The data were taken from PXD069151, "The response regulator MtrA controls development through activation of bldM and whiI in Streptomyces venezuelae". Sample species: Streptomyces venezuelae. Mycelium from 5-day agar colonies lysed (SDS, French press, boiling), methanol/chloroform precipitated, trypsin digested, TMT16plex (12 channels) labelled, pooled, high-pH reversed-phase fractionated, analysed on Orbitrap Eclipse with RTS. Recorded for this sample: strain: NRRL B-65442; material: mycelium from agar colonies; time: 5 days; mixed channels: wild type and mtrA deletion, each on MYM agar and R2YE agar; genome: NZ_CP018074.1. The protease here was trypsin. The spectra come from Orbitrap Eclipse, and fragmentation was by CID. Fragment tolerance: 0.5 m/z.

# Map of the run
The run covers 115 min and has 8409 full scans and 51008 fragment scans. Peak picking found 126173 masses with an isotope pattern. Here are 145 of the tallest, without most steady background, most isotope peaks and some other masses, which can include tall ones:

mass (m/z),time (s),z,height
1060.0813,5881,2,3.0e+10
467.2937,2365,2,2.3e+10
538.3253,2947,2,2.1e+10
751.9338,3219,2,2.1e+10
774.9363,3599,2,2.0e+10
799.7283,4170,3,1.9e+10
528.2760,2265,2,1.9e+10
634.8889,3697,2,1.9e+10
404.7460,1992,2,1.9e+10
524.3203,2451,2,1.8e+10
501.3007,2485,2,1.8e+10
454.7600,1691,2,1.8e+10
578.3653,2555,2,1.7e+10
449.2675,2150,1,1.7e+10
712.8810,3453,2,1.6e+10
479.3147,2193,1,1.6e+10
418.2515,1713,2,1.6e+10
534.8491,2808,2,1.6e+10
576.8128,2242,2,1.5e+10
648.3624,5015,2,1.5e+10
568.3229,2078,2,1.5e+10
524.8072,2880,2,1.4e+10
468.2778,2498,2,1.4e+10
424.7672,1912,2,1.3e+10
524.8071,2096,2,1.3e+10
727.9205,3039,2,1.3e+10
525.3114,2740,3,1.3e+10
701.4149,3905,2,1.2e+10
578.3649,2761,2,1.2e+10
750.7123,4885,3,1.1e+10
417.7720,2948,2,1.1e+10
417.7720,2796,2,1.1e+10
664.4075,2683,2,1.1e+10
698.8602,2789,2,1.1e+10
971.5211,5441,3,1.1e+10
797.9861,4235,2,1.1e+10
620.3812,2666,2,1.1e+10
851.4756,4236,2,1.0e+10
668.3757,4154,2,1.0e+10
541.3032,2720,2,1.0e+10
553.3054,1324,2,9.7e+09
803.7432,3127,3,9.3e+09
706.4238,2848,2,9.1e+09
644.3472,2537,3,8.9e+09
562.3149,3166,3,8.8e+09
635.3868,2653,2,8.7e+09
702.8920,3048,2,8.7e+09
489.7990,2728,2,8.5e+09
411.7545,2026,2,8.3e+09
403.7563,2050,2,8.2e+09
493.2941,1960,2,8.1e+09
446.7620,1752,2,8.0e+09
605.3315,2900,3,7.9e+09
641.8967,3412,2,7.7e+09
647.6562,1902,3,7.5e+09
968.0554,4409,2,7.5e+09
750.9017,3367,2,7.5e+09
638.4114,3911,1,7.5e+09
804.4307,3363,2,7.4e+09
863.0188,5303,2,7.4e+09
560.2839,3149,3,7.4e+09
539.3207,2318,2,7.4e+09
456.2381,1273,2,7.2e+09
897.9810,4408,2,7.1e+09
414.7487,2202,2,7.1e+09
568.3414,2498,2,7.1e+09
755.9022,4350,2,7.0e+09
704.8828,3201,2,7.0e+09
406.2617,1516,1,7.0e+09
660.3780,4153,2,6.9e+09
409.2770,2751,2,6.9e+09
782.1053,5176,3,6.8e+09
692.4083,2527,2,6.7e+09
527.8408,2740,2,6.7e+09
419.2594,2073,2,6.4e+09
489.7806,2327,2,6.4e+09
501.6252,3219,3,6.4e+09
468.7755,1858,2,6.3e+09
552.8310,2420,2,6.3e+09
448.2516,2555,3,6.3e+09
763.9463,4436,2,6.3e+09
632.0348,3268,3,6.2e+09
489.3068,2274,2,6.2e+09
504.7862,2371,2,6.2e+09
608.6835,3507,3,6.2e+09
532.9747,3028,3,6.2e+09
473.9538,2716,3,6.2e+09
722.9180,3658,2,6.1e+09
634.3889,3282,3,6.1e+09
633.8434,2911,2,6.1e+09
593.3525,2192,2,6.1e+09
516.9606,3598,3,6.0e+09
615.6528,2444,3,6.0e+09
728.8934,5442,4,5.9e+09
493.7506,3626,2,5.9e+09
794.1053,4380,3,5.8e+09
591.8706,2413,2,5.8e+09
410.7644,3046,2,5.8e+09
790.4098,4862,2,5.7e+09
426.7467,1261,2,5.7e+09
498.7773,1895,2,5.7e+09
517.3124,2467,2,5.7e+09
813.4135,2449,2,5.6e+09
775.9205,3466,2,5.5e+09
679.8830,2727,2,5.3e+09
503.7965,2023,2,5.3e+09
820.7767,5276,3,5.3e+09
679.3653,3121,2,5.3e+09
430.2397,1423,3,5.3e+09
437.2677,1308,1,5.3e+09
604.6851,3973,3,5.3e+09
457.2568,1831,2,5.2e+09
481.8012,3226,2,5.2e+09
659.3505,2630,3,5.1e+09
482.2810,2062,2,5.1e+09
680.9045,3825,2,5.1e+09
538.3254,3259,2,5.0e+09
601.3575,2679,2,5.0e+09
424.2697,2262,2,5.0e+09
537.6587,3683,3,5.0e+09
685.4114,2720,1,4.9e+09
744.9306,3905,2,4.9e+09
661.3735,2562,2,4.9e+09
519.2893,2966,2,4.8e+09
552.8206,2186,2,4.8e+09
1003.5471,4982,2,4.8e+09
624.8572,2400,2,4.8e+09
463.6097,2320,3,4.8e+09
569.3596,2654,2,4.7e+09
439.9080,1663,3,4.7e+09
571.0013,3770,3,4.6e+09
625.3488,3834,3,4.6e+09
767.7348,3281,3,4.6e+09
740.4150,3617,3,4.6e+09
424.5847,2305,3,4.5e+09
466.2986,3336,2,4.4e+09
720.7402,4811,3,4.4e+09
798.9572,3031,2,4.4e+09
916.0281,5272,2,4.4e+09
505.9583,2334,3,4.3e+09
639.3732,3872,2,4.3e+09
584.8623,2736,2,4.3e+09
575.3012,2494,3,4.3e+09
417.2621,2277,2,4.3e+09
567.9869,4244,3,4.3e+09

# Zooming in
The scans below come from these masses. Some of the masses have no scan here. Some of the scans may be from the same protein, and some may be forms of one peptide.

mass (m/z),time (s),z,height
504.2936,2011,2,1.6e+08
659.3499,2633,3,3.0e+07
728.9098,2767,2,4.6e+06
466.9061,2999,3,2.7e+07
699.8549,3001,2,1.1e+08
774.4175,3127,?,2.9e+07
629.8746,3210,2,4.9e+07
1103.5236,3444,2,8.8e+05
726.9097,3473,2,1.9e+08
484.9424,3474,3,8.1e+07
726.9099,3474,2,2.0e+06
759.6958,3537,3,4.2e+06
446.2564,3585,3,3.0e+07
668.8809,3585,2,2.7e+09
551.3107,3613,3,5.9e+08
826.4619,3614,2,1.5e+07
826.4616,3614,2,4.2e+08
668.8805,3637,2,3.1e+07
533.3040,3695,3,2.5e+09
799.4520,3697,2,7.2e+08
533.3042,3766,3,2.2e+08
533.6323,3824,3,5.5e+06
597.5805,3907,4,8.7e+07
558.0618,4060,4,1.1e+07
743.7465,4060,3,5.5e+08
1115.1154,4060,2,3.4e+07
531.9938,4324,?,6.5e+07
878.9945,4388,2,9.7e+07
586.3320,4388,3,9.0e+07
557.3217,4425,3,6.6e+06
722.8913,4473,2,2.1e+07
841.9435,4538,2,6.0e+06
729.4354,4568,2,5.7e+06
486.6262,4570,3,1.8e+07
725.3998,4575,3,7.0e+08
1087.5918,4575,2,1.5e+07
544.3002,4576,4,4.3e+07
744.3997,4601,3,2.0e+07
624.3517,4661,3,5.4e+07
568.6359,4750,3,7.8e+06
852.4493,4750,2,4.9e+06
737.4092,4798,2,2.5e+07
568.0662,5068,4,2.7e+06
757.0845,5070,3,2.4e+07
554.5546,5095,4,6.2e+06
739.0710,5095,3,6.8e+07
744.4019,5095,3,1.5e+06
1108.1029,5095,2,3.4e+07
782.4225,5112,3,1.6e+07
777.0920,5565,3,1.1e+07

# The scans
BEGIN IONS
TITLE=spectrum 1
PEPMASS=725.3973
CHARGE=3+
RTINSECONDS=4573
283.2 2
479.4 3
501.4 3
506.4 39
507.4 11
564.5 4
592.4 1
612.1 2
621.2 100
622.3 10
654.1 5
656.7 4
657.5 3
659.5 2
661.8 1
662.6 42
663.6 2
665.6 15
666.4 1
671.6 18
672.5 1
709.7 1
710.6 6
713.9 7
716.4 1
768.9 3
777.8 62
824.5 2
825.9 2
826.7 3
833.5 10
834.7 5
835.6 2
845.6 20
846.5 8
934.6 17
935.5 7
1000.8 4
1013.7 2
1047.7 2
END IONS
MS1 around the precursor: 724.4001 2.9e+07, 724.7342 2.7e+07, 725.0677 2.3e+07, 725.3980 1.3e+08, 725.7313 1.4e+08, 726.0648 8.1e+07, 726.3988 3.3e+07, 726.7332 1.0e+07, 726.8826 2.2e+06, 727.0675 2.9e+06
Proposed peptide: [+304.2071]-PVSAGEPANLTLVDPAYR
Estimated confidence: 99%
Peak assignments: 621.2 b10 2+, 777.8 b13 2+, 662.6 b11-H2O 2+, 506.4 y4, 845.6 b6, 671.6 b11 2+, 934.6 y8, 665.6 y12 2+, 507.4 y4 iso1, 833.5 y7, 846.5 b6 iso1, 935.5 y8 iso1, 834.7 y7 iso1, 564.5 b9 2+, 1000.8 b17 2+, 501.4 b2, 612.1 b10-H2O 2+, 659.5 b4, 1047.7 y9

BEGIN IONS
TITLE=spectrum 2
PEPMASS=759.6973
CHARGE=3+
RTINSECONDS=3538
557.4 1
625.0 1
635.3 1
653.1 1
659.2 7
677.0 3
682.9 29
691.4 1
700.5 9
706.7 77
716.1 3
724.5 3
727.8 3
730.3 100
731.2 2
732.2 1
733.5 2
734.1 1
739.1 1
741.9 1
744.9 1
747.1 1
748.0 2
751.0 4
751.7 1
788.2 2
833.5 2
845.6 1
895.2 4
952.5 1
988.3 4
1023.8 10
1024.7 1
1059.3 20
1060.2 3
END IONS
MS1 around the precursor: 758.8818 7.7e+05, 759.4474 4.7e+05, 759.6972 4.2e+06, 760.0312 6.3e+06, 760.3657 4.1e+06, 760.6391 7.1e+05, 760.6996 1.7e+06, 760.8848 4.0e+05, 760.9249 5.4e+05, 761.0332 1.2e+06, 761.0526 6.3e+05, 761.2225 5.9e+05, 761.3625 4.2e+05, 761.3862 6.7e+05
Proposed peptide: [+304.2071]-VHAMPASDGPYGSDVDAAAAA
Estimated confidence: 80%
Peak assignments: 706.7 b11-H2O 2+ or b19 3+, 1059.3 b19 2+, 1023.8 b18 2+, 988.3 b17 2+, 895.2 b15 2+, 716.1 b11 2+

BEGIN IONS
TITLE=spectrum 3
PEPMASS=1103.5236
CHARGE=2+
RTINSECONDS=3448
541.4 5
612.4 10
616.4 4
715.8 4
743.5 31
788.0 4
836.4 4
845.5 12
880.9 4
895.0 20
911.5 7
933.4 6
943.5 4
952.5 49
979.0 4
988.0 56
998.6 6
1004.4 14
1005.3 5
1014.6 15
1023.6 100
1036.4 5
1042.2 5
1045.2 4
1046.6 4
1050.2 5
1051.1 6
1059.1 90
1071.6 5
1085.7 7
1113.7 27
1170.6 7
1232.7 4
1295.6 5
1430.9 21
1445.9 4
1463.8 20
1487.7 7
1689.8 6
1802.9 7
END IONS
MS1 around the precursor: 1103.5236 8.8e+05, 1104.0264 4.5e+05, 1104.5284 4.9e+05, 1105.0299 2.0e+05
Proposed peptide: [+304.2071]-VHAMPASDGPYGSDVDAAAA
Estimated confidence: 99%
Peak assignments: 1023.6 b18 2+, 1059.1 b19 2+, 988.0 b17 2+, 952.5 b16 2+, 743.5 b4, 1113.7 b8, 1430.9 b11, 1463.8 y16, 895.0 b15 2+, 1014.6 b18-H2O 2+, 845.5 b14 2+, 612.4 b3, 911.5 b6, 1487.7 b12, 1085.7 a8, 1170.6 b9, 1802.9 y19, 998.6 b7, 1689.8 b14, 541.4 b2, 1036.4 y11, 1295.6 y14, 788.0 b13 2+

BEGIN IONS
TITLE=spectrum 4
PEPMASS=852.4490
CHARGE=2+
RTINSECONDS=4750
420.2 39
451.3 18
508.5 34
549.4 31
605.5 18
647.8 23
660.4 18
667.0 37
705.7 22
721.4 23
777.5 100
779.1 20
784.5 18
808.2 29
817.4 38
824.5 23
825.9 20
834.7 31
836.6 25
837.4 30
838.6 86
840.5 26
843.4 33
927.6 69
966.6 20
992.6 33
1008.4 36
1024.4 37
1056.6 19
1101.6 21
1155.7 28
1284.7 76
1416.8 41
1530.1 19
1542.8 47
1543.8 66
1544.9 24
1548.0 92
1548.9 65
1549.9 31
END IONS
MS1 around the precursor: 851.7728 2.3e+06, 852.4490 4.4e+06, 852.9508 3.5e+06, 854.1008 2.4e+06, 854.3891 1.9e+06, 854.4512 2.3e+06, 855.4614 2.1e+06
Proposed peptide: [+304.2071]-DEVEGPLGWELR
Estimated confidence: 99%
Peak assignments: 777.5 b4, 1284.7 y11, 927.6 y8, 1416.8 b10, 420.2 b1, 843.4 precursor-H2O 2+, 834.7 b5, 549.4 b2, 1155.7 y10, 1101.6 b8, 1530.1 b11, 1056.6 y9, 660.4 y5

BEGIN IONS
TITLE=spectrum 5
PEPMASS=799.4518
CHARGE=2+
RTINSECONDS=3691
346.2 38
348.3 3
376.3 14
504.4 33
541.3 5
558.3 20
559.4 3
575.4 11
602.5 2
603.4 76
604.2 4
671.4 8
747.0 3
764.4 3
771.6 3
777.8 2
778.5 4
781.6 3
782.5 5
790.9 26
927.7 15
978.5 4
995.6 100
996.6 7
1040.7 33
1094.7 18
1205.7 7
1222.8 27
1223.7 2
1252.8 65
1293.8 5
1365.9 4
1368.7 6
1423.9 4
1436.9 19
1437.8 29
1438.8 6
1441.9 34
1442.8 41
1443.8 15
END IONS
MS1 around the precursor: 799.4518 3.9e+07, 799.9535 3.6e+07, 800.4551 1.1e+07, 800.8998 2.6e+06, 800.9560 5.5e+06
Proposed peptide: [+304.2071]-AQVPVQLPDGNR
Estimated confidence: 99%
Peak assignments: 995.6 y9, 603.4 b3, 1252.8 b9, 346.2 y3, 1040.7 b7, 504.4 b2, 1222.8 y11, 558.3 y5, 1094.7 y10, 927.7 b6, 376.3 b1, 575.4 a3, 671.4 y6, 996.6 y9 iso1, 1205.7 y11-NH3, 541.3 y5-NH3, 1423.9 b11, 978.5 y9-NH3, 771.6 a5, 348.3 a1, 559.4 y5 iso1, 1223.7 y11 iso1

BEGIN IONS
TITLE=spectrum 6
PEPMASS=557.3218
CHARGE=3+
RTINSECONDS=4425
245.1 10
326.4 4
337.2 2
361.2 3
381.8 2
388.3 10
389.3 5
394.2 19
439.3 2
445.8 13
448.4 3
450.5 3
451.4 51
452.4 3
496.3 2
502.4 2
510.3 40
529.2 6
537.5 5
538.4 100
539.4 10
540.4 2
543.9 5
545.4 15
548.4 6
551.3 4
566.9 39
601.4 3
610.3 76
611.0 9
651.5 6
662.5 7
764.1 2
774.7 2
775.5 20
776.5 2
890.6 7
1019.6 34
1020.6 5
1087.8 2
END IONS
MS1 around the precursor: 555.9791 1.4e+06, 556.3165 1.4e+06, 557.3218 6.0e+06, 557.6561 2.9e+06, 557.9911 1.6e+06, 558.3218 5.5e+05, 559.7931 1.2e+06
Proposed peptide: [+304.2071]-DELIDEISK[+304.2071]
Estimated confidence: 99%
Peak assignments: 538.4 y2, 610.3 b8 2+, 451.4 y1, 510.3 b6 2+, 566.9 b7 2+, 1019.6 b6, 775.5 b4, 445.8 b5 2+, 539.4 y2 iso1, 388.3 b4 2+, 662.5 b3, 890.6 b5, 651.5 y3, 1020.6 b6 iso1, 326.4 y3 2+, 448.4 y5 2+, 601.4 b8-H2O 2+, 452.4 y1 iso1, 439.3 y5-H2O 2+, 776.5 b4 iso1

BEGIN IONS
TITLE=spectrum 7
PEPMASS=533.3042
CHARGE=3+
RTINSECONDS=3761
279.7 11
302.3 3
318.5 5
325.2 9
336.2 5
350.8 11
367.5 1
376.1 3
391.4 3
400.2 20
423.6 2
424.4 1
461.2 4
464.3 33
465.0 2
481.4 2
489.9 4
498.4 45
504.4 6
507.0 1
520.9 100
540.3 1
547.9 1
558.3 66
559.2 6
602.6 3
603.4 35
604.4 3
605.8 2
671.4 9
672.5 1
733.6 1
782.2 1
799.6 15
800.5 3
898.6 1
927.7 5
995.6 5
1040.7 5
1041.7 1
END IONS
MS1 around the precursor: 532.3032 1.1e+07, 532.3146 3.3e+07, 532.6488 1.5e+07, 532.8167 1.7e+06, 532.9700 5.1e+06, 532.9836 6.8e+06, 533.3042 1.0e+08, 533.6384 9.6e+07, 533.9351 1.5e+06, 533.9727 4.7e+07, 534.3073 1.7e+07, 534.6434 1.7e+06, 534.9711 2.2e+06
The same neutral mass as scan 5, in a different charge state. Shared peaks include scan 5's b2, b3, b6, b7, y5, y6 and y9.
Proposed peptide: [+304.2071]-AQVPVQLPDGNR
Estimated confidence: 99%
Peak assignments: 520.9 b7 2+, 558.3 y5, 498.4 y9 2+, 603.4 b3, 464.3 b6 2+, 400.2 y7 2+, 799.6 b5, 279.7 y5 2+, 350.8 b4 2+, 671.4 y6, 559.2 y5 iso1, 504.4 b2, 336.2 y6 2+, 995.6 y9, 927.7 b6, 1040.7 b7, 461.2 y4, 302.3 b3 2+, 800.5 b5 iso1, 604.4 b3 iso1, 898.6 y8, 672.5 y6 iso1, 1041.7 b7 iso1

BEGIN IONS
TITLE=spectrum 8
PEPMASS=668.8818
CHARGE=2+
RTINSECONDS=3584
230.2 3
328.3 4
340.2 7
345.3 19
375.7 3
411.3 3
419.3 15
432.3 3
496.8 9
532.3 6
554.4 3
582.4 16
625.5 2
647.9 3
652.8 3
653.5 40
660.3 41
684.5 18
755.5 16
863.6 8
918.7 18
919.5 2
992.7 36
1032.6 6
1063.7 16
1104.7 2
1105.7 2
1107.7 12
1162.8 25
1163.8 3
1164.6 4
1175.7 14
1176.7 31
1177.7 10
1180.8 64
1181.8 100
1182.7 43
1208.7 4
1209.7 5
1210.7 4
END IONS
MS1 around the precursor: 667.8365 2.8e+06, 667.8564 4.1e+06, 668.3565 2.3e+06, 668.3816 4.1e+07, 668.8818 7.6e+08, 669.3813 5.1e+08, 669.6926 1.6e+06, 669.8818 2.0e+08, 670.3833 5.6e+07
Proposed peptide: [+304.2071]-NYAPLEAVR
Estimated confidence: 99%
Peak assignments: 660.3 precursor-H2O 2+, 653.5 b3, 992.7 b6, 1162.8 b8, 345.3 y3, 684.5 y6, 918.7 y8, 755.5 y7, 582.4 b2, 1063.7 b7, 419.3 b1, 863.6 b5, 328.3 y3-NH3, 1163.8 b8 iso1, 554.4 a2, 625.5 a3, 919.5 y8 iso1

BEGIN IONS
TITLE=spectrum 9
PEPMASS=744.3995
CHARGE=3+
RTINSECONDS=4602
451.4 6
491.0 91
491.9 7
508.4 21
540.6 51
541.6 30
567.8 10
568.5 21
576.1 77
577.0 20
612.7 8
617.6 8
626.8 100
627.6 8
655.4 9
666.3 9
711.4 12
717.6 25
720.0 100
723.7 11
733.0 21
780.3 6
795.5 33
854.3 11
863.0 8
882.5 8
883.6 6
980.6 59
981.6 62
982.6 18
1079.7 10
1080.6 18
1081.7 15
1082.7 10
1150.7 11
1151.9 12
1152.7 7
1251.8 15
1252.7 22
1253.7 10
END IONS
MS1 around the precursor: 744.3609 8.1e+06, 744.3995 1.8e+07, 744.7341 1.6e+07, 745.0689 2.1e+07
Proposed peptide: [+304.2071]-NEFDAVVATPDLM[+15.9949]GK[+304.2071]
Estimated confidence: 99%
Peak assignments: 626.8 y9 2+ or b9 2+, 491.0 y6 2+ or b6 2+, 576.1 b8 2+, 980.6 y6 or b6, 540.6 b7 2+, 508.4 y2, 1251.8 y9 or b9, 711.4 y11 2+, 723.7 b11-H2O 2+, 1150.7 b8, 1079.7 b7, 655.4 y3, 617.6 b9-H2O 2+ or y9-H2O 2+, 451.4 y1, 883.6 y5

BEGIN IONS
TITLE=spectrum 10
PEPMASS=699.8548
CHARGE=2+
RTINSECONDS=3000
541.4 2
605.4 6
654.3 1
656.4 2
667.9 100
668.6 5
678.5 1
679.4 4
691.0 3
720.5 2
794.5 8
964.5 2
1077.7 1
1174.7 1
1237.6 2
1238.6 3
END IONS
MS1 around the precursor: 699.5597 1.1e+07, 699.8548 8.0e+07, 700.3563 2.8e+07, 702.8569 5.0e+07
Proposed peptide: [+304.2071]-C[+57.0215]VDDAVIM[+15.9949]R
Estimated confidence: 90%
Peak assignments: 794.5 b4, 605.4 y5, 679.4 b3, 691.0 precursor-H2O 2+, 720.5 y6, 964.5 b6

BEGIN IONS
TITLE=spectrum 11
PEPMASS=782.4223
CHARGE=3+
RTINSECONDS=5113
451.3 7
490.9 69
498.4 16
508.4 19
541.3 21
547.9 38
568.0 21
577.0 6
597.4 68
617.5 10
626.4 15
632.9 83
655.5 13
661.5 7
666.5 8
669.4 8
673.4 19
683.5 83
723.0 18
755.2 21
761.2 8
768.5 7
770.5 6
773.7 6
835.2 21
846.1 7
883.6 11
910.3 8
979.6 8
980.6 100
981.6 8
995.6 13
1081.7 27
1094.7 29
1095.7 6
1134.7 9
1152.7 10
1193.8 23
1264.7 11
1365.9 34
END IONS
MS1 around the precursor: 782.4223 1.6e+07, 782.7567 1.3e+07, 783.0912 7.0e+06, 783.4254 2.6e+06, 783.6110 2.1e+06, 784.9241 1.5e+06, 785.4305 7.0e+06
Compared with scan 9, the neutral mass is about 114.07 Da heavier. The peaks in common include scan 9's y1, y2, y3 and y5. Moved by the same mass, divided by the ion's charge: that scan's b7 to 1193.8 (b8 here), b7 2+ to 597.4 (b8 2+ here), b8 to 1264.7 (b9 here), b8 2+ to 632.9 (b9 2+ here).
Proposed peptide: [+304.2071]-LN[+0.9840]EFDAVVATPDLM[+15.9949]GK[+304.2071]
Estimated confidence: 75%
Peak assignments: 980.6 y6, 632.9 b9 2+, 683.5 b10 2+, 490.9 y6 2+, 597.4 b8 2+, 547.9 b7 2+, 1365.9 b10, 1094.7 b7, 1081.7 y7, 1193.8 b8, 568.0 y8-H2O 2+, 508.4 y2, 723.0 b11-H2O 2+, 498.4 b6 2+, 626.4 y9 2+, 995.6 b6, 655.5 y3, 1264.7 b9, 883.6 y5, 617.5 y9-H2O 2+, 1152.7 y8, 1134.7 y8-H2O, 981.6 y6 iso1, 768.5 y4, 451.3 y1, 846.1 b13 2+, 1095.7 b7 iso1, 577.0 y8 2+

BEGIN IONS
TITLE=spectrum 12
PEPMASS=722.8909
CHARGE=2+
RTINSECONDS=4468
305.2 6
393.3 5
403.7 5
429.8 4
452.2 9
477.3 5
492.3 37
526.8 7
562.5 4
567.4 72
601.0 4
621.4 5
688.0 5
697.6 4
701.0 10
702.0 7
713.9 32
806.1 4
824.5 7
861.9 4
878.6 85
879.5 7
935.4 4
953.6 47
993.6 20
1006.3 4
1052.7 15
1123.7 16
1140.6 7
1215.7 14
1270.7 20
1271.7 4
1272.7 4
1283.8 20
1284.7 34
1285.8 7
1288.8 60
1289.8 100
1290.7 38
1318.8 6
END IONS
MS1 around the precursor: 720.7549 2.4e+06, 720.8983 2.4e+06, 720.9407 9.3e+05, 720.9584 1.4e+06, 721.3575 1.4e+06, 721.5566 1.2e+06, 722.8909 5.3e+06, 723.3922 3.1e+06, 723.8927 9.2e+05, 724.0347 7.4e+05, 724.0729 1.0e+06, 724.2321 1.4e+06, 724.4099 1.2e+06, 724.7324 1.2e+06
Proposed peptide: [+304.2071]-FDGTVEVAFR
Estimated confidence: 99%
Peak assignments: 878.6 y8, 567.4 b2, 953.6 b6, 492.3 y4, 713.9 precursor-H2O 2+, 1270.7 b9, 993.6 y9, 1123.7 b8, 1052.7 b7, 452.2 b1, 879.5 y8 iso1, 824.5 b5, 305.2 y2-NH3, 393.3 y3, 621.4 y5, 1271.7 b9 iso1, 935.4 b6-H2O

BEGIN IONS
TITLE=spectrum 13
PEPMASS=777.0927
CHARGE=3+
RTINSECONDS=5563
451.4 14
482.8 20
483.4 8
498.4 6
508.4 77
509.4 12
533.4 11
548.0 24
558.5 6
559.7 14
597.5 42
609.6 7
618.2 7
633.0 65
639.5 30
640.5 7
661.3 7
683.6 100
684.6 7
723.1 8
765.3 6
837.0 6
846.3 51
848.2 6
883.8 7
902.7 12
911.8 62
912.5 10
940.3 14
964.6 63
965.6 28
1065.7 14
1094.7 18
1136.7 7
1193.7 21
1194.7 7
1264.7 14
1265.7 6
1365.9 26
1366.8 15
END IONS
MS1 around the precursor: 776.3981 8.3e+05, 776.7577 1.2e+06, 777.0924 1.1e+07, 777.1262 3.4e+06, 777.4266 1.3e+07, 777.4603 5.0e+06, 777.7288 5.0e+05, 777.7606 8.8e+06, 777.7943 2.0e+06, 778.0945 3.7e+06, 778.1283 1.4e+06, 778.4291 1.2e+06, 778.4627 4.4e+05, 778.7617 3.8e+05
Proposed peptide: [+304.2071]-LN[+0.9840]EFDAVVATPDLMGK[+304.2071]
Estimated confidence: 75%
Peak assignments: 683.6 b10 2+, 508.4 y2, 633.0 b9 2+, 964.6 y6, 911.8 b14 2+, 846.3 b13 2+, 597.5 b8 2+, 639.5 y3, 965.6 y6 iso1, 1365.9 b10, 548.0 b7 2+, 1193.7 b8, 482.8 y6 2+, 1094.7 b7, 1366.8 b10 iso1, 1264.7 b9, 1065.7 y7, 451.4 y1, 940.3 b15 2+, 902.7 b14-H2O 2+, 509.4 y2 iso1, 533.4 b2, 723.1 b11-H2O 2+, 1194.7 b8 iso1, 609.6 y9-H2O 2+, 1136.7 y8, 640.5 y3 iso1, 837.0 b13-H2O 2+, 498.4 b6 2+, 1265.7 b9 iso1

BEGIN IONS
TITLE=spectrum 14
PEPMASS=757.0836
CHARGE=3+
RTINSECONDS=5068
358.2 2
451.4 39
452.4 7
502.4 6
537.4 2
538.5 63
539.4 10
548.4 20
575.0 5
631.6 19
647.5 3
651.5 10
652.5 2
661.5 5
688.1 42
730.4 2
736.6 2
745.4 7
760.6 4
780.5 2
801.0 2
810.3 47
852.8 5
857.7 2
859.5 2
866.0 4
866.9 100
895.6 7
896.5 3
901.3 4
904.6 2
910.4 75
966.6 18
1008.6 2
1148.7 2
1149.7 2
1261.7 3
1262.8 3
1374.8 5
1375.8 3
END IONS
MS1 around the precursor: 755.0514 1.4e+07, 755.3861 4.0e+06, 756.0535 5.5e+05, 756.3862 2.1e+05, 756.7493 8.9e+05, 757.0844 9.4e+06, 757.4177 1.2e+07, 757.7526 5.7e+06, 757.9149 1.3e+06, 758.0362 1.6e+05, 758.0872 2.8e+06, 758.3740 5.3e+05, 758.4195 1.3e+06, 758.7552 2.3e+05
Against scan 6, this peptide measures about 599.29 Da heavier. The peaks in common include that scan's y1, y2 and y3. Moved by the same mass, divided by the ion's charge: scan 6's b3 to 1261.7 (b10 here), b4 to 1374.8 (b11 here), b4 2+ to 688.1 (b11 2+ here), b5 2+ to 745.4 (b12 2+ here), b6 2+ to 810.3 (b13 2+ here).
Proposed peptide: [+304.2071]-GADIVGSDELIDEISK[+304.2071]
Estimated confidence: 99%
Peak assignments: 866.9 b14 2+, 910.4 b15 2+, 538.5 y2, 810.3 b13 2+, 688.1 b11 2+, 451.4 y1, 548.4 b3, 631.6 b10 2+, 651.5 y3, 539.4 y2 iso1, 745.4 b12 2+, 895.6 y5, 452.4 y1 iso1, 1374.8 b11, 575.0 b9 2+, 852.8 y13-H2O 2+, 661.5 b4, 760.6 b5, 901.3 b15-H2O 2+, 1261.7 b10, 896.5 y5 iso1, 1375.8 b11 iso1, 1262.8 b10 iso1, 1148.7 b9, 652.5 y3 iso1, 857.7 b14-H2O 2+, 1008.6 y6, 780.5 y4, 1149.7 b9 iso1, 904.6 b7

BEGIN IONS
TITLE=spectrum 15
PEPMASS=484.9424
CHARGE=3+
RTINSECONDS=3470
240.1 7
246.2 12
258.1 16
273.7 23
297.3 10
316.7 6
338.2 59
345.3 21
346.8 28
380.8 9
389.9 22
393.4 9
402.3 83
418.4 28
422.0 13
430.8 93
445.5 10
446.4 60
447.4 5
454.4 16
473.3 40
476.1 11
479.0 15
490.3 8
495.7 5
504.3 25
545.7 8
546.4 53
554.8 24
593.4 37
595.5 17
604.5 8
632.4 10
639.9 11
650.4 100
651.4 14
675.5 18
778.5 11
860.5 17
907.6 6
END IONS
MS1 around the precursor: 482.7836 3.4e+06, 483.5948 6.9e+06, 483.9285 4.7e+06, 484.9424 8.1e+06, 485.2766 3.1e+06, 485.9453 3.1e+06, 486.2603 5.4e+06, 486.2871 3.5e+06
Proposed peptide: [+304.2071]-IQEQGFTVAR
Estimated confidence: 99%
Peak assignments: 650.4 y6, 430.8 b5 2+, 402.3 b4 2+, 446.4 y4, 546.4 b2, 593.4 y5, 418.4 b1, 504.3 b6 2+, 554.8 b7 2+, 273.7 b2 2+, 389.9 y7 2+, 345.3 y3, 675.5 b3, 860.5 b5, 595.5 b8-H2O 2+, 454.4 y8 2+, 479.0 precursor-H2O 3+, 651.4 y6 iso1, 422.0 b5-H2O 2+, 246.2 y2, 778.5 y7, 639.9 b9 2+, 632.4 y6-H2O, 445.5 y8-H2O 2+, 297.3 y5 2+, 380.8 y7-H2O 2+, 604.5 b8 2+, 316.7 y6-H2O 2+, 907.6 y8, 447.4 y4 iso1

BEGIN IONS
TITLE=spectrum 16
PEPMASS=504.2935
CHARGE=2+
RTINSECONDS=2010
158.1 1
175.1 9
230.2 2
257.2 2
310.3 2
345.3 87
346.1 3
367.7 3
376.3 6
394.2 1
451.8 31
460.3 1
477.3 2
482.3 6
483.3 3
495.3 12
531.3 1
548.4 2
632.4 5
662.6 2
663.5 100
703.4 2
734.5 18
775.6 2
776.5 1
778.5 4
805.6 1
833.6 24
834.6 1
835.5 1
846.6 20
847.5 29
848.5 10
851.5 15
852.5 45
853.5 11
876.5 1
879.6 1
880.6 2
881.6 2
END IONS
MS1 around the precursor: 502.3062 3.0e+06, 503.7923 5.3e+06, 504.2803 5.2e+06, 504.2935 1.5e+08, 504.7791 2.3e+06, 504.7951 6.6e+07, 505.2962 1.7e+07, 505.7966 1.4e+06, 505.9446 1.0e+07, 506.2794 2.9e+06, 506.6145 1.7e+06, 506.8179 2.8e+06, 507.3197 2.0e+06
Proposed peptide: [+304.2071]-ATADAVR
Estimated confidence: 90%
Peak assignments: 663.5 b4, 345.3 y3, 833.6 b6, 734.5 b5, 495.3 precursor-H2O 2+, 175.1 y1, 376.3 b1, 632.4 y6, 477.3 b2, 548.4 b3, 834.6 b6 iso1

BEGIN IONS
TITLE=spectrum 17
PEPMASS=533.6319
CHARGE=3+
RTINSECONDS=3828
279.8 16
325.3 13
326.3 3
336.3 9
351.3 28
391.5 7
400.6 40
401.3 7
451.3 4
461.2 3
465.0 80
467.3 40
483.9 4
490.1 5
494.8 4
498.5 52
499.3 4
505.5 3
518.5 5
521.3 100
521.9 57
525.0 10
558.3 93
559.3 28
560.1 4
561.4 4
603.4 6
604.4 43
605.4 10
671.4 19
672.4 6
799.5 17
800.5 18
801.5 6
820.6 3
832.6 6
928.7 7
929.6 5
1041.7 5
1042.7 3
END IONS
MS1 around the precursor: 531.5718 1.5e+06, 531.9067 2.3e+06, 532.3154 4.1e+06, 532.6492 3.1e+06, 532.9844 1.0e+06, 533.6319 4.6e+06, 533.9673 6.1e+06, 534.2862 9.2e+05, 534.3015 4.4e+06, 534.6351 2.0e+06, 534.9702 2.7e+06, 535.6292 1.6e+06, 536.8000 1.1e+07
Relative to scan 7, the neutral mass is about 0.98 Da heavier. Shared peaks include that scan's b7 2+, y4, y5, y5 2+, y6, y6 2+, y7 2+ and y9 2+.
Proposed peptide: [+304.2071]-AQ[+0.9840]VPVQLPDGNR
Estimated confidence: 95%
Peak assignments: 521.3 b7 2+, 558.3 y5, 465.0 b6 2+, 498.5 y9 2+, 604.4 b3, 400.6 y7 2+, 559.3 y5 iso1, 351.3 b4 2+, 671.4 y6, 800.5 b5, 799.5 y7, 279.8 y5 2+, 605.4 b3 iso1, 336.3 y6 2+, 928.7 b6, 672.4 y6 iso1, 801.5 b5 iso1, 603.4 y11-H2O 2+, 1041.7 b7, 929.6 b6 iso1, 505.5 b2, 461.2 y4, 1042.7 b7 iso1

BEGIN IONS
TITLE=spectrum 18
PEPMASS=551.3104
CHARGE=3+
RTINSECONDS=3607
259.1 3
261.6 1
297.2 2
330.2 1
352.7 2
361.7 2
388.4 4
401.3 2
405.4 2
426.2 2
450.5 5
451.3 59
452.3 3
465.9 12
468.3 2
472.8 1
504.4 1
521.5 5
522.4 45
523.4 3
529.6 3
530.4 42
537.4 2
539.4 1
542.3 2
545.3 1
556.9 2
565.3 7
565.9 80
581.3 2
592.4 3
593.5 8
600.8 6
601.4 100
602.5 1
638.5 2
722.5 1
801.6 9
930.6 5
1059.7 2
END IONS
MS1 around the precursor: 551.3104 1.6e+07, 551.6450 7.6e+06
Proposed peptide: [+304.2071]-YIGYEEAAK[+304.2071]
Estimated confidence: 99%
Peak assignments: 601.4 b8 2+, 565.9 b7 2+, 451.3 y1, 522.4 y2, 530.4 b6 2+, 465.9 b5 2+, 801.6 b4, 593.5 y3, 521.5 b6-H2O 2+, 930.6 b5, 452.3 y1 iso1, 592.4 b8-H2O 2+, 523.4 y2 iso1, 401.3 b4 2+, 297.2 y3 2+, 468.3 b1, 426.2 y5 2+, 1059.7 b6, 581.3 b2, 638.5 b3, 722.5 y4

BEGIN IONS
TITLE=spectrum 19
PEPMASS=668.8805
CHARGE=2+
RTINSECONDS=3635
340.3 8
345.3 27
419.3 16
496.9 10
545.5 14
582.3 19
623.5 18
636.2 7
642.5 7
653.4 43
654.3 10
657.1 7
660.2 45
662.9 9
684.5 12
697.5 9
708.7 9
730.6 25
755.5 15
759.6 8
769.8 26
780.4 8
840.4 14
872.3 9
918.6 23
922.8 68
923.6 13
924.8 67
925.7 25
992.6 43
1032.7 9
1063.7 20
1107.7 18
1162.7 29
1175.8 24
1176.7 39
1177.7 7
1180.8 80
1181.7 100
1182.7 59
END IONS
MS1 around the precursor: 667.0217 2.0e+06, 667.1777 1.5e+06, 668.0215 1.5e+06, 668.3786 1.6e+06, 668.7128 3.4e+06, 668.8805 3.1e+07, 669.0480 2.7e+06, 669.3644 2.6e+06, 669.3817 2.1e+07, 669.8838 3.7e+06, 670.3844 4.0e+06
Same precursor as scan 8. The peaks in common include that scan's b3, b6, b7, b8, y3, y6, y7 and y8.
Proposed peptide: [+304.2071]-NYAPLEAVR
Estimated confidence: 99%
Peak assignments: 660.2 precursor-H2O 2+, 992.6 b6, 653.4 b3, 1162.7 b8, 345.3 y3, 918.6 y8, 1063.7 b7, 582.3 b2, 419.3 b1, 755.5 y7, 684.5 y6, 654.3 b3 iso1, 636.2 b3-NH3

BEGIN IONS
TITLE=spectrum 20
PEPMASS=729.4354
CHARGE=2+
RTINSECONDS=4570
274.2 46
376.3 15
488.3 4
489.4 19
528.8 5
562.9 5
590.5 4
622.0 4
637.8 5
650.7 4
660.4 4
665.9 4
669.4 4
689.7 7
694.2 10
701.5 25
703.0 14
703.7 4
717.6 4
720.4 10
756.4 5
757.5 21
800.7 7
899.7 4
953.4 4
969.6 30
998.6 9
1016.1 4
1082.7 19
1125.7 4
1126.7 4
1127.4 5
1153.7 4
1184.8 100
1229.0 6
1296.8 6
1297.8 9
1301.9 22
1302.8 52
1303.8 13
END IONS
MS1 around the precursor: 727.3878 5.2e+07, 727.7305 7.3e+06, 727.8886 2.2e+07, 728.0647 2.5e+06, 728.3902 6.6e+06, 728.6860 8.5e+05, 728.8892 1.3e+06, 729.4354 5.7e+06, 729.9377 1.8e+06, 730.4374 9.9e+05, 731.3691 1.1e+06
Proposed peptide: [+304.2071]-ALPDVVVADVR
Estimated confidence: 95%
Peak assignments: 1184.8 b9, 274.2 y2, 969.6 y9, 701.5 b4, 757.5 y7, 489.4 b2, 1082.7 y10, 376.3 b1, 720.4 precursor-H2O 2+, 998.6 b7, 800.7 b5, 899.7 b6

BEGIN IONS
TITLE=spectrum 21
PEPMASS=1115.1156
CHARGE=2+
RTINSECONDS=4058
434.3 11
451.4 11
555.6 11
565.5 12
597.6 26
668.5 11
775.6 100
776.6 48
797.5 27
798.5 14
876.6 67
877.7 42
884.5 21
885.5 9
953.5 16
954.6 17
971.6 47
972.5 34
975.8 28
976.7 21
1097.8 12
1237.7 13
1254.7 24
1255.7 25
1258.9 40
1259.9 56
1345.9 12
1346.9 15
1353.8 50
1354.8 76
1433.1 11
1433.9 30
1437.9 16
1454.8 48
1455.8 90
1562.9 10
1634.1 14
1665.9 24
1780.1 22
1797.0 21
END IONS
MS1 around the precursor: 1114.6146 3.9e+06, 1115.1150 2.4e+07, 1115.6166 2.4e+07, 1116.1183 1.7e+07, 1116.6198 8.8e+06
Proposed peptide: [+304.2071]-EYAESSPSVVTPLNK[+304.2071]
Estimated confidence: 99%
Peak assignments: 775.6 y4, 876.6 y5, 1353.8 b10, 776.6 y4 iso1, 1454.8 b11, 971.6 b6, 877.7 y5 iso1, 1258.9 y9, 972.5 b6 iso1, 975.8 y6, 797.5 b4, 597.6 b2, 1254.7 b9, 884.5 b5, 976.7 y6 iso1, 953.5 b6-H2O, 798.5 b4 iso1, 1237.7 b9-NH3, 1345.9 y10, 565.5 y2, 451.4 y1, 1433.1 y11, 434.3 b1, 668.5 b3, 885.5 b5 iso1

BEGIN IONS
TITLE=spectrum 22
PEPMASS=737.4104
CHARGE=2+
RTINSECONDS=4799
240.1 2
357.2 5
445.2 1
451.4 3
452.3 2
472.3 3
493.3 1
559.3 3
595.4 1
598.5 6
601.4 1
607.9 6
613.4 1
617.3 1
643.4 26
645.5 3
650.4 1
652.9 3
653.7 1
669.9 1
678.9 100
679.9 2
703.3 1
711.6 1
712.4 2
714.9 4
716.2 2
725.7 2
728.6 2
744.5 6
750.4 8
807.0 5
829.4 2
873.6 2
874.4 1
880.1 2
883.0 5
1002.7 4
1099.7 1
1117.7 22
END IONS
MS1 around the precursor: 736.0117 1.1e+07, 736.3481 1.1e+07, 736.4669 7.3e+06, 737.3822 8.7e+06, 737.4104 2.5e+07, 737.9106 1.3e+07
Proposed peptide: [+304.2071]-NLLVEEDPAAV
Estimated confidence: 99%
Peak assignments: 643.4 b9 2+, 1117.7 b7, 744.5 b4, 357.2 y4, 1002.7 b6, 645.5 b3, 472.3 y5, 873.6 b5, 712.4 y7-H2O, 728.6 precursor-H2O 2+

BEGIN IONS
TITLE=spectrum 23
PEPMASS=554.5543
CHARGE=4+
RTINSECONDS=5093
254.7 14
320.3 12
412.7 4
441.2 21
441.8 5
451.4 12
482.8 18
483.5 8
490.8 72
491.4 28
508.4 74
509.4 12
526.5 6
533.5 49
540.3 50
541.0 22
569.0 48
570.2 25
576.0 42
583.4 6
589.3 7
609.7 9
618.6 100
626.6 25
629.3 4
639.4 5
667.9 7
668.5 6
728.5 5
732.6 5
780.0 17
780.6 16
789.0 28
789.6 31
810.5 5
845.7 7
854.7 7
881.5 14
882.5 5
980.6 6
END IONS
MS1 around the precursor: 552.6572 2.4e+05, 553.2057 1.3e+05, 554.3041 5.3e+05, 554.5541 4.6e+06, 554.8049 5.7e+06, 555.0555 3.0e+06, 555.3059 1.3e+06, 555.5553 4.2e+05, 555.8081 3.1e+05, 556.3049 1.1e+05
Against scan 9, this peptide measures about 15.99 Da lighter. Shared peaks include scan 9's b7 2+, b8 2+, y1 and y2. Moved by the same mass: scan 9's y3 to 639.4.
Proposed peptide: [+304.2071]-NEFDAVVATPDLMGK[+304.2071]
Estimated confidence: 99%
Peak assignments: 618.6 y9 2+, 508.4 y2, 490.8 b6 2+, 540.3 b7 2+, 533.5 y7 2+, 569.0 y8 2+, 576.0 b8 2+, 491.4 y2-NH3, 789.0 b12 2+, 626.6 b9 2+, 482.8 y6 2+, 780.0 b12-H2O 2+, 881.5 b5, 254.7 y2 2+, 509.4 y2 iso1, 320.3 y3 2+, 451.4 y1, 609.7 y9-H2O 2+, 845.7 b13-H2O 2+, 667.9 y10 2+, 854.7 b13 2+, 980.6 b6, 882.5 b5 iso1, 732.6 b11 2+, 810.5 b4, 639.4 y3

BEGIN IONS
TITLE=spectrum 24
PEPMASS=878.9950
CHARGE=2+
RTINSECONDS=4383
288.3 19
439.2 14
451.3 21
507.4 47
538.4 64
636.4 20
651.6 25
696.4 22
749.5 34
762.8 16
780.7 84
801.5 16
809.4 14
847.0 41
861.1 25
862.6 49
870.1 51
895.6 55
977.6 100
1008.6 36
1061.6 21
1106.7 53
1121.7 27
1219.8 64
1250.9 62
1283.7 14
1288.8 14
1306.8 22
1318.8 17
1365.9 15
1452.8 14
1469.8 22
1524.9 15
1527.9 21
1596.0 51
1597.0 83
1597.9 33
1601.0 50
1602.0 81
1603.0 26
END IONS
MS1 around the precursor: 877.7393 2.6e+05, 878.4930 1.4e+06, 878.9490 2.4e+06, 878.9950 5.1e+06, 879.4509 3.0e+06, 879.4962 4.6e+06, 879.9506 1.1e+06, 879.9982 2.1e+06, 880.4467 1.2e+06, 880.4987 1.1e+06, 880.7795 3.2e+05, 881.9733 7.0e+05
Against scan 6, the neutral mass is about 87.03 Da heavier. Recurring here: scan 6's y1, y2 and y3. Moved by the same mass: scan 6's b3 to 749.5 (b4 here), b4 to 862.6 (b5 here), b5 to 977.6 (b6 here), b6 to 1106.7 (b7 here).
Proposed peptide: [+304.2071]-SDELIDEISK[+304.2071]
Estimated confidence: 99%
Peak assignments: 977.6 b6, 780.7 y4, 1219.8 b8, 538.4 y2, 1250.9 y8, 895.6 y5, 1106.7 b7, 870.1 precursor-H2O 2+, 862.6 b5, 507.4 b2, 1008.6 y6, 749.5 b4, 1121.7 y7, 651.6 y3, 1306.8 b9, 451.3 y1, 636.4 b3, 1365.9 y9, 1288.8 b9-H2O

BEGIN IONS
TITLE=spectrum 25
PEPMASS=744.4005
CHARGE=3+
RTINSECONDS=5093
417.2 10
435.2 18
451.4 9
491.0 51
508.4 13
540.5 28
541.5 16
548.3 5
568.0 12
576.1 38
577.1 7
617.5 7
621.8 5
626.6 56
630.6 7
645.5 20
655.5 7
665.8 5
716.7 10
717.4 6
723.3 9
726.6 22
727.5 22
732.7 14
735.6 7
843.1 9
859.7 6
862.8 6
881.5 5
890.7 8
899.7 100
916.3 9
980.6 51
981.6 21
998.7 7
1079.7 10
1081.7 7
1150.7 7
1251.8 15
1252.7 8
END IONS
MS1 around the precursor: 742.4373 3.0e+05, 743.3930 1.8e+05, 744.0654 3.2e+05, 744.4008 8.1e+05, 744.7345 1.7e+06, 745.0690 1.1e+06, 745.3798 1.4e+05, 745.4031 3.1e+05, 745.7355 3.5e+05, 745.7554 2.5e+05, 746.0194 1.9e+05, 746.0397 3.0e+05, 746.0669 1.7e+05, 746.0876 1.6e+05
Same precursor as scan 9, but 8 min later. Recurring here: that scan's b7, b7 2+, b8, b8 2+, y1, y2 and y3.
Proposed peptide: [+304.2071]-NEFDAVVATPDLM[+15.9949]GK[+304.2071]
Estimated confidence: 99%
Peak assignments: 626.6 y9 2+ or b9 2+, 491.0 y6 2+ or b6 2+, 980.6 y6 or b6, 576.1 b8 2+, 540.5 b7 2+, 1251.8 y9 or b9, 732.7 b11 2+, 508.4 y2, 568.0 y8-H2O 2+, 1079.7 b7, 451.4 y1, 1081.7 y7, 655.5 y3, 1150.7 b8, 881.5 b5, 665.8 b10-H2O 2+, 548.3 b2

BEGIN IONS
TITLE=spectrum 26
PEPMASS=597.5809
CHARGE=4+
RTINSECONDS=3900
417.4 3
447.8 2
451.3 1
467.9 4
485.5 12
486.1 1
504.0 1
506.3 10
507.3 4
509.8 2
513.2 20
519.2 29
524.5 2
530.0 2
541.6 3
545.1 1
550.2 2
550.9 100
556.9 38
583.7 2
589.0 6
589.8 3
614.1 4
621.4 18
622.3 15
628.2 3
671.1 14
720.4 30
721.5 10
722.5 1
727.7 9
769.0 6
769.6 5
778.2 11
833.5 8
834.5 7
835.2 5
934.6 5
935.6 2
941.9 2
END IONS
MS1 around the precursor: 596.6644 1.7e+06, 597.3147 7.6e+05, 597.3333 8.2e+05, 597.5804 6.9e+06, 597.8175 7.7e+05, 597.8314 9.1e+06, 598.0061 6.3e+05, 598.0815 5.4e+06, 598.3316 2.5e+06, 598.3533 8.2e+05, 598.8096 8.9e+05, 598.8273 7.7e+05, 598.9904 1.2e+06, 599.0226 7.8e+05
Relative to scan 1, the neutral mass is about 213.12 Da heavier. Shared peaks include scan 1's y4, y7 and y8. Moved by the same mass, divided by the ion's charge: that scan's b9 2+ to 671.1 (b11 2+ here), b10 2+ to 727.7 (b12 2+ here), b11 2+ to 778.2 (b13 2+ here).
Proposed peptide: [+304.2071]-GRPVSAGEPANLTLVDPAYR
Estimated confidence: 90%
Peak assignments: 720.4 y6, 621.4 y5, 671.1 b11 2+, 778.2 b13 2+, 721.5 y6 iso1, 506.3 y4, 727.7 b12 2+, 833.5 y7, 769.0 b13-H2O 2+, 934.6 y8, 614.1 b10 2+, 467.9 y8 2+, 507.3 y4 iso1, 417.4 y7 2+, 530.0 b8 2+, 935.6 y8 iso1

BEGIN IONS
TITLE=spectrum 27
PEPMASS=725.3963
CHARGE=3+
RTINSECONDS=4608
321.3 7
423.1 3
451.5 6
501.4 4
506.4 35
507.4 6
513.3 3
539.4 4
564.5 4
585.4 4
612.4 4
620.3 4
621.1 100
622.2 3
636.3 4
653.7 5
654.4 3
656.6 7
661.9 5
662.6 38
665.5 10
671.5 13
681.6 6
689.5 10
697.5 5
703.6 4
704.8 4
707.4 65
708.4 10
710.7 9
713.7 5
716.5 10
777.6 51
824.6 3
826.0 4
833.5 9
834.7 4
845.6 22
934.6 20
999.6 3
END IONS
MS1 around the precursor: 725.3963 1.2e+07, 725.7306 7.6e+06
The same precursor as scan 1. Recurring here: scan 1's b9 2+, b10 2+, b11 2+, b13 2+, y4, y7, y8 and y12 2+.
Proposed peptide: [+304.2071]-PVSAGEPANLTLVDPAYR
Estimated confidence: 90%
Peak assignments: 621.1 b10 2+, 777.6 b13 2+, 662.6 b11-H2O 2+, 506.4 y4, 845.6 b6, 934.6 y8, 671.5 b11 2+, 665.5 y12 2+, 716.5 b5, 833.5 y7, 507.4 y4 iso1, 564.5 b9 2+, 501.4 b2

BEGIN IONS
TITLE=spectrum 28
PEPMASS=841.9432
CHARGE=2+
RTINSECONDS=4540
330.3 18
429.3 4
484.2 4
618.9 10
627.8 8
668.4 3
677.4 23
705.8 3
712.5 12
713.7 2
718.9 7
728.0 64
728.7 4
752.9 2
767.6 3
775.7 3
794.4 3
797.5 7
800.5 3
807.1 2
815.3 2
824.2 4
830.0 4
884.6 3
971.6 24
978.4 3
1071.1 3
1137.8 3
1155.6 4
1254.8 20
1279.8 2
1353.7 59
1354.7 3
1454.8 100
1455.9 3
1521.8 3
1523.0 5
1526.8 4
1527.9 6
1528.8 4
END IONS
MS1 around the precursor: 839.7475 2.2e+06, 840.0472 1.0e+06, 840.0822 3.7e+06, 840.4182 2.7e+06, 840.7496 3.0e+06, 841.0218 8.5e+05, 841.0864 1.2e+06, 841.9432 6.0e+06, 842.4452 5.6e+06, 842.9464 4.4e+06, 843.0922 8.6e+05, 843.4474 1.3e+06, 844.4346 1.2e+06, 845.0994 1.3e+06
Relative to scan 21, this peptide measures about 546.34 Da lighter. The peaks in common include scan 21's b3, b4, b5, b6, b9, b10 and b11. Shifted by that mass: scan 21's y5 to 330.3 (y3 here), y6 to 429.3 (y4 here), y9 to 712.5 (y7 here).
Proposed peptide: [+304.2071]-EYAESSPSVVTPL
Estimated confidence: 99%
Peak assignments: 1454.8 b11, 1353.7 b10, 971.6 b6, 1254.8 b9, 330.3 y3, 712.5 y7, 797.5 b4, 429.3 y4, 1155.6 b8, 668.4 b3, 1354.7 b10 iso1, 884.6 b5, 1455.9 b11 iso1, 713.7 y7 iso1

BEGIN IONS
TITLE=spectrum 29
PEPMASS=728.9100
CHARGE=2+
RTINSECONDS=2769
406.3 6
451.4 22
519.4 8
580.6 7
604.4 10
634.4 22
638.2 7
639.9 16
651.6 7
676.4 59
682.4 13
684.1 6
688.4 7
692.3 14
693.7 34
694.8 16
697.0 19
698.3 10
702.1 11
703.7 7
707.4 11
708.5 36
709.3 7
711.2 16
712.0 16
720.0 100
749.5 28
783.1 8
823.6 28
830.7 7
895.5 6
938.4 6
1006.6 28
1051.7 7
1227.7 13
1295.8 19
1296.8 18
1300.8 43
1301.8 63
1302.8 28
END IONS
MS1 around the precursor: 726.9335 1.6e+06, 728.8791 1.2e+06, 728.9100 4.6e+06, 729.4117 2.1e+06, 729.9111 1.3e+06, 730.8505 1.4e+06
Proposed peptide: [+304.2071]-TIDDGAEK[+304.2071]
Estimated confidence: 99%
Peak assignments: 720.0 precursor-H2O 2+, 708.5 y4, 749.5 b4, 1006.6 b7, 823.6 y5, 634.4 b3, 451.4 y1, 519.4 b2, 709.3 y4 iso1, 580.6 y2, 651.6 y3, 1051.7 y7, 938.4 y6, 406.3 b1

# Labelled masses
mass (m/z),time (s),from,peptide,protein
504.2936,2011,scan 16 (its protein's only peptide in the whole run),[+304.2071]-ATADAVR,Lycopene cyclase (A0A5P2CUL3) (rests on one peptide)
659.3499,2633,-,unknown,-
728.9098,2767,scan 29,[+304.2071]-TIDDGAEK[+304.2071],Polysaccharide/chitin/xylan deacetylase (A0A5P2ARU4)
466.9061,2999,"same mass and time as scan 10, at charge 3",[+304.2071]-C[+57.0215]VDDAVIM[+15.9949]R,pyrC
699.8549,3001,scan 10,[+304.2071]-C[+57.0215]VDDAVIM[+15.9949]R,pyrC
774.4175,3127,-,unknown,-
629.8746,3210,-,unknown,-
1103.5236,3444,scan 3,[+304.2071]-VHAMPASDGPYGSDVDAAAA,pgl
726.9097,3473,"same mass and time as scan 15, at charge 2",[+304.2071]-IQEQGFTVAR,Polysaccharide/chitin/xylan deacetylase (A0A5P2ARU4)
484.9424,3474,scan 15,[+304.2071]-IQEQGFTVAR,Polysaccharide/chitin/xylan deacetylase (A0A5P2ARU4)
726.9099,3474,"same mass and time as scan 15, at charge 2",[+304.2071]-IQEQGFTVAR,Polysaccharide/chitin/xylan deacetylase (A0A5P2ARU4)
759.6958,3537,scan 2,[+304.2071]-VHAMPASDGPYGSDVDAAAAA (uncertain),"pgl, if the peptide is right"
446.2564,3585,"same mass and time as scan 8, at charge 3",[+304.2071]-NYAPLEAVR,rplA
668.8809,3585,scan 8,[+304.2071]-NYAPLEAVR,rplA
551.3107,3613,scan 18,[+304.2071]-YIGYEEAAK[+304.2071],aspA
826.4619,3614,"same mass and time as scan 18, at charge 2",[+304.2071]-YIGYEEAAK[+304.2071],aspA
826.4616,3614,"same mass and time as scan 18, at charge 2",[+304.2071]-YIGYEEAAK[+304.2071],aspA
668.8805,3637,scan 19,[+304.2071]-NYAPLEAVR,rplA
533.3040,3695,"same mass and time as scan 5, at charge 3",[+304.2071]-AQVPVQLPDGNR,DUF3710 domain-containing protein (A0A5P2AR40)
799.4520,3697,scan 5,[+304.2071]-AQVPVQLPDGNR,DUF3710 domain-containing protein (A0A5P2AR40)
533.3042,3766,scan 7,[+304.2071]-AQVPVQLPDGNR,DUF3710 domain-containing protein (A0A5P2AR40)
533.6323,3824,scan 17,[+304.2071]-AQ[+0.9840]VPVQLPDGNR,DUF3710 domain-containing protein (A0A5P2AR40)
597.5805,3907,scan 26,[+304.2071]-GRPVSAGEPANLTLVDPAYR,pyrC
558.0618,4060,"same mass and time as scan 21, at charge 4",[+304.2071]-EYAESSPSVVTPLNK[+304.2071],aspA
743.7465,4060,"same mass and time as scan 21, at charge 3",[+304.2071]-EYAESSPSVVTPLNK[+304.2071],aspA
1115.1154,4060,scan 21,[+304.2071]-EYAESSPSVVTPLNK[+304.2071],aspA
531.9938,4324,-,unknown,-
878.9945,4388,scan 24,[+304.2071]-SDELIDEISK[+304.2071],rplA
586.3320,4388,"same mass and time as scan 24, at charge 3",[+304.2071]-SDELIDEISK[+304.2071],rplA
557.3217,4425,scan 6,[+304.2071]-DELIDEISK[+304.2071],rplA
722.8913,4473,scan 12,[+304.2071]-FDGTVEVAFR,rplA
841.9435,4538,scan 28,[+304.2071]-EYAESSPSVVTPL,aspA
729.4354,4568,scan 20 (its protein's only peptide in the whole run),[+304.2071]-ALPDVVVADVR,DNA-binding response regulator (A0A5P2D363) (rests on one peptide)
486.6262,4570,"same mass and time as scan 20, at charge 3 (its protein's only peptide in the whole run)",[+304.2071]-ALPDVVVADVR,DNA-binding response regulator (A0A5P2D363) (rests on one peptide)
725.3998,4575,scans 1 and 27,[+304.2071]-PVSAGEPANLTLVDPAYR,pyrC
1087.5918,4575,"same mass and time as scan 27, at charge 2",[+304.2071]-PVSAGEPANLTLVDPAYR,pyrC
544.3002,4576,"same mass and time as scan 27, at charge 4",[+304.2071]-PVSAGEPANLTLVDPAYR,pyrC
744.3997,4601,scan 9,[+304.2071]-NEFDAVVATPDLM[+15.9949]GK[+304.2071],rplA
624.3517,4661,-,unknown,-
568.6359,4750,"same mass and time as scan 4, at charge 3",[+304.2071]-DEVEGPLGWELR,DUF3710 domain-containing protein (A0A5P2AR40)
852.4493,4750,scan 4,[+304.2071]-DEVEGPLGWELR,DUF3710 domain-containing protein (A0A5P2AR40)
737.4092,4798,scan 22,[+304.2071]-NLLVEEDPAAV,rplA
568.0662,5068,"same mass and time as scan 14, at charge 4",[+304.2071]-GADIVGSDELIDEISK[+304.2071],rplA
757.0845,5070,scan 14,[+304.2071]-GADIVGSDELIDEISK[+304.2071],rplA
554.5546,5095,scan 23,[+304.2071]-NEFDAVVATPDLMGK[+304.2071],rplA
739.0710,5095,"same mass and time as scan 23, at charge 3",[+304.2071]-NEFDAVVATPDLMGK[+304.2071],rplA
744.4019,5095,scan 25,[+304.2071]-NEFDAVVATPDLM[+15.9949]GK[+304.2071],rplA
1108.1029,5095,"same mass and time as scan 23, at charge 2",[+304.2071]-NEFDAVVATPDLMGK[+304.2071],rplA
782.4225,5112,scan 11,[+304.2071]-LN[+0.9840]EFDAVVATPDLM[+15.9949]GK[+304.2071] (uncertain),"rplA, if the peptide is right"
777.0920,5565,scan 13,[+304.2071]-LN[+0.9840]EFDAVVATPDLMGK[+304.2071] (uncertain),"rplA, if the peptide is right"

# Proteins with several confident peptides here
- Scans 1, 10, 26 and 27: 3 peptides of Dihydroorotase (pyrC, A0A5P2B2B1). These scans cover residues 162-170 and 375-394 of its 437 residues.
- Scans 4, 5, 7 and 17: 2 peptides of DUF3710 domain-containing protein (DEJ46_09705, A0A5P2AR40). These scans cover residues 134-157 of its 256 residues.
- Scans 6, 8, 9, 12, 14, 19, 22, 23, 24 and 25: 7 peptides of Large ribosomal subunit protein uL1 (rplA, A0A5P2ARF9). These scans cover residues 19-27, 37-46, 90-105, 110-124 and 232-242 of its 242 residues. Scans 11 and 13 may belong here too.
- Scans 15 and 29: 2 peptides of Polysaccharide/chitin/xylan deacetylase (DEJ46_15410, A0A5P2ARU4). These scans cover residues 104-111 and 268-277 of its 282 residues.
- Scans 18, 21 and 28: 3 peptides of Fumarate hydratase class II (aspA, A0A5P2BF70). These scans cover residues 403-426 of its 470 residues.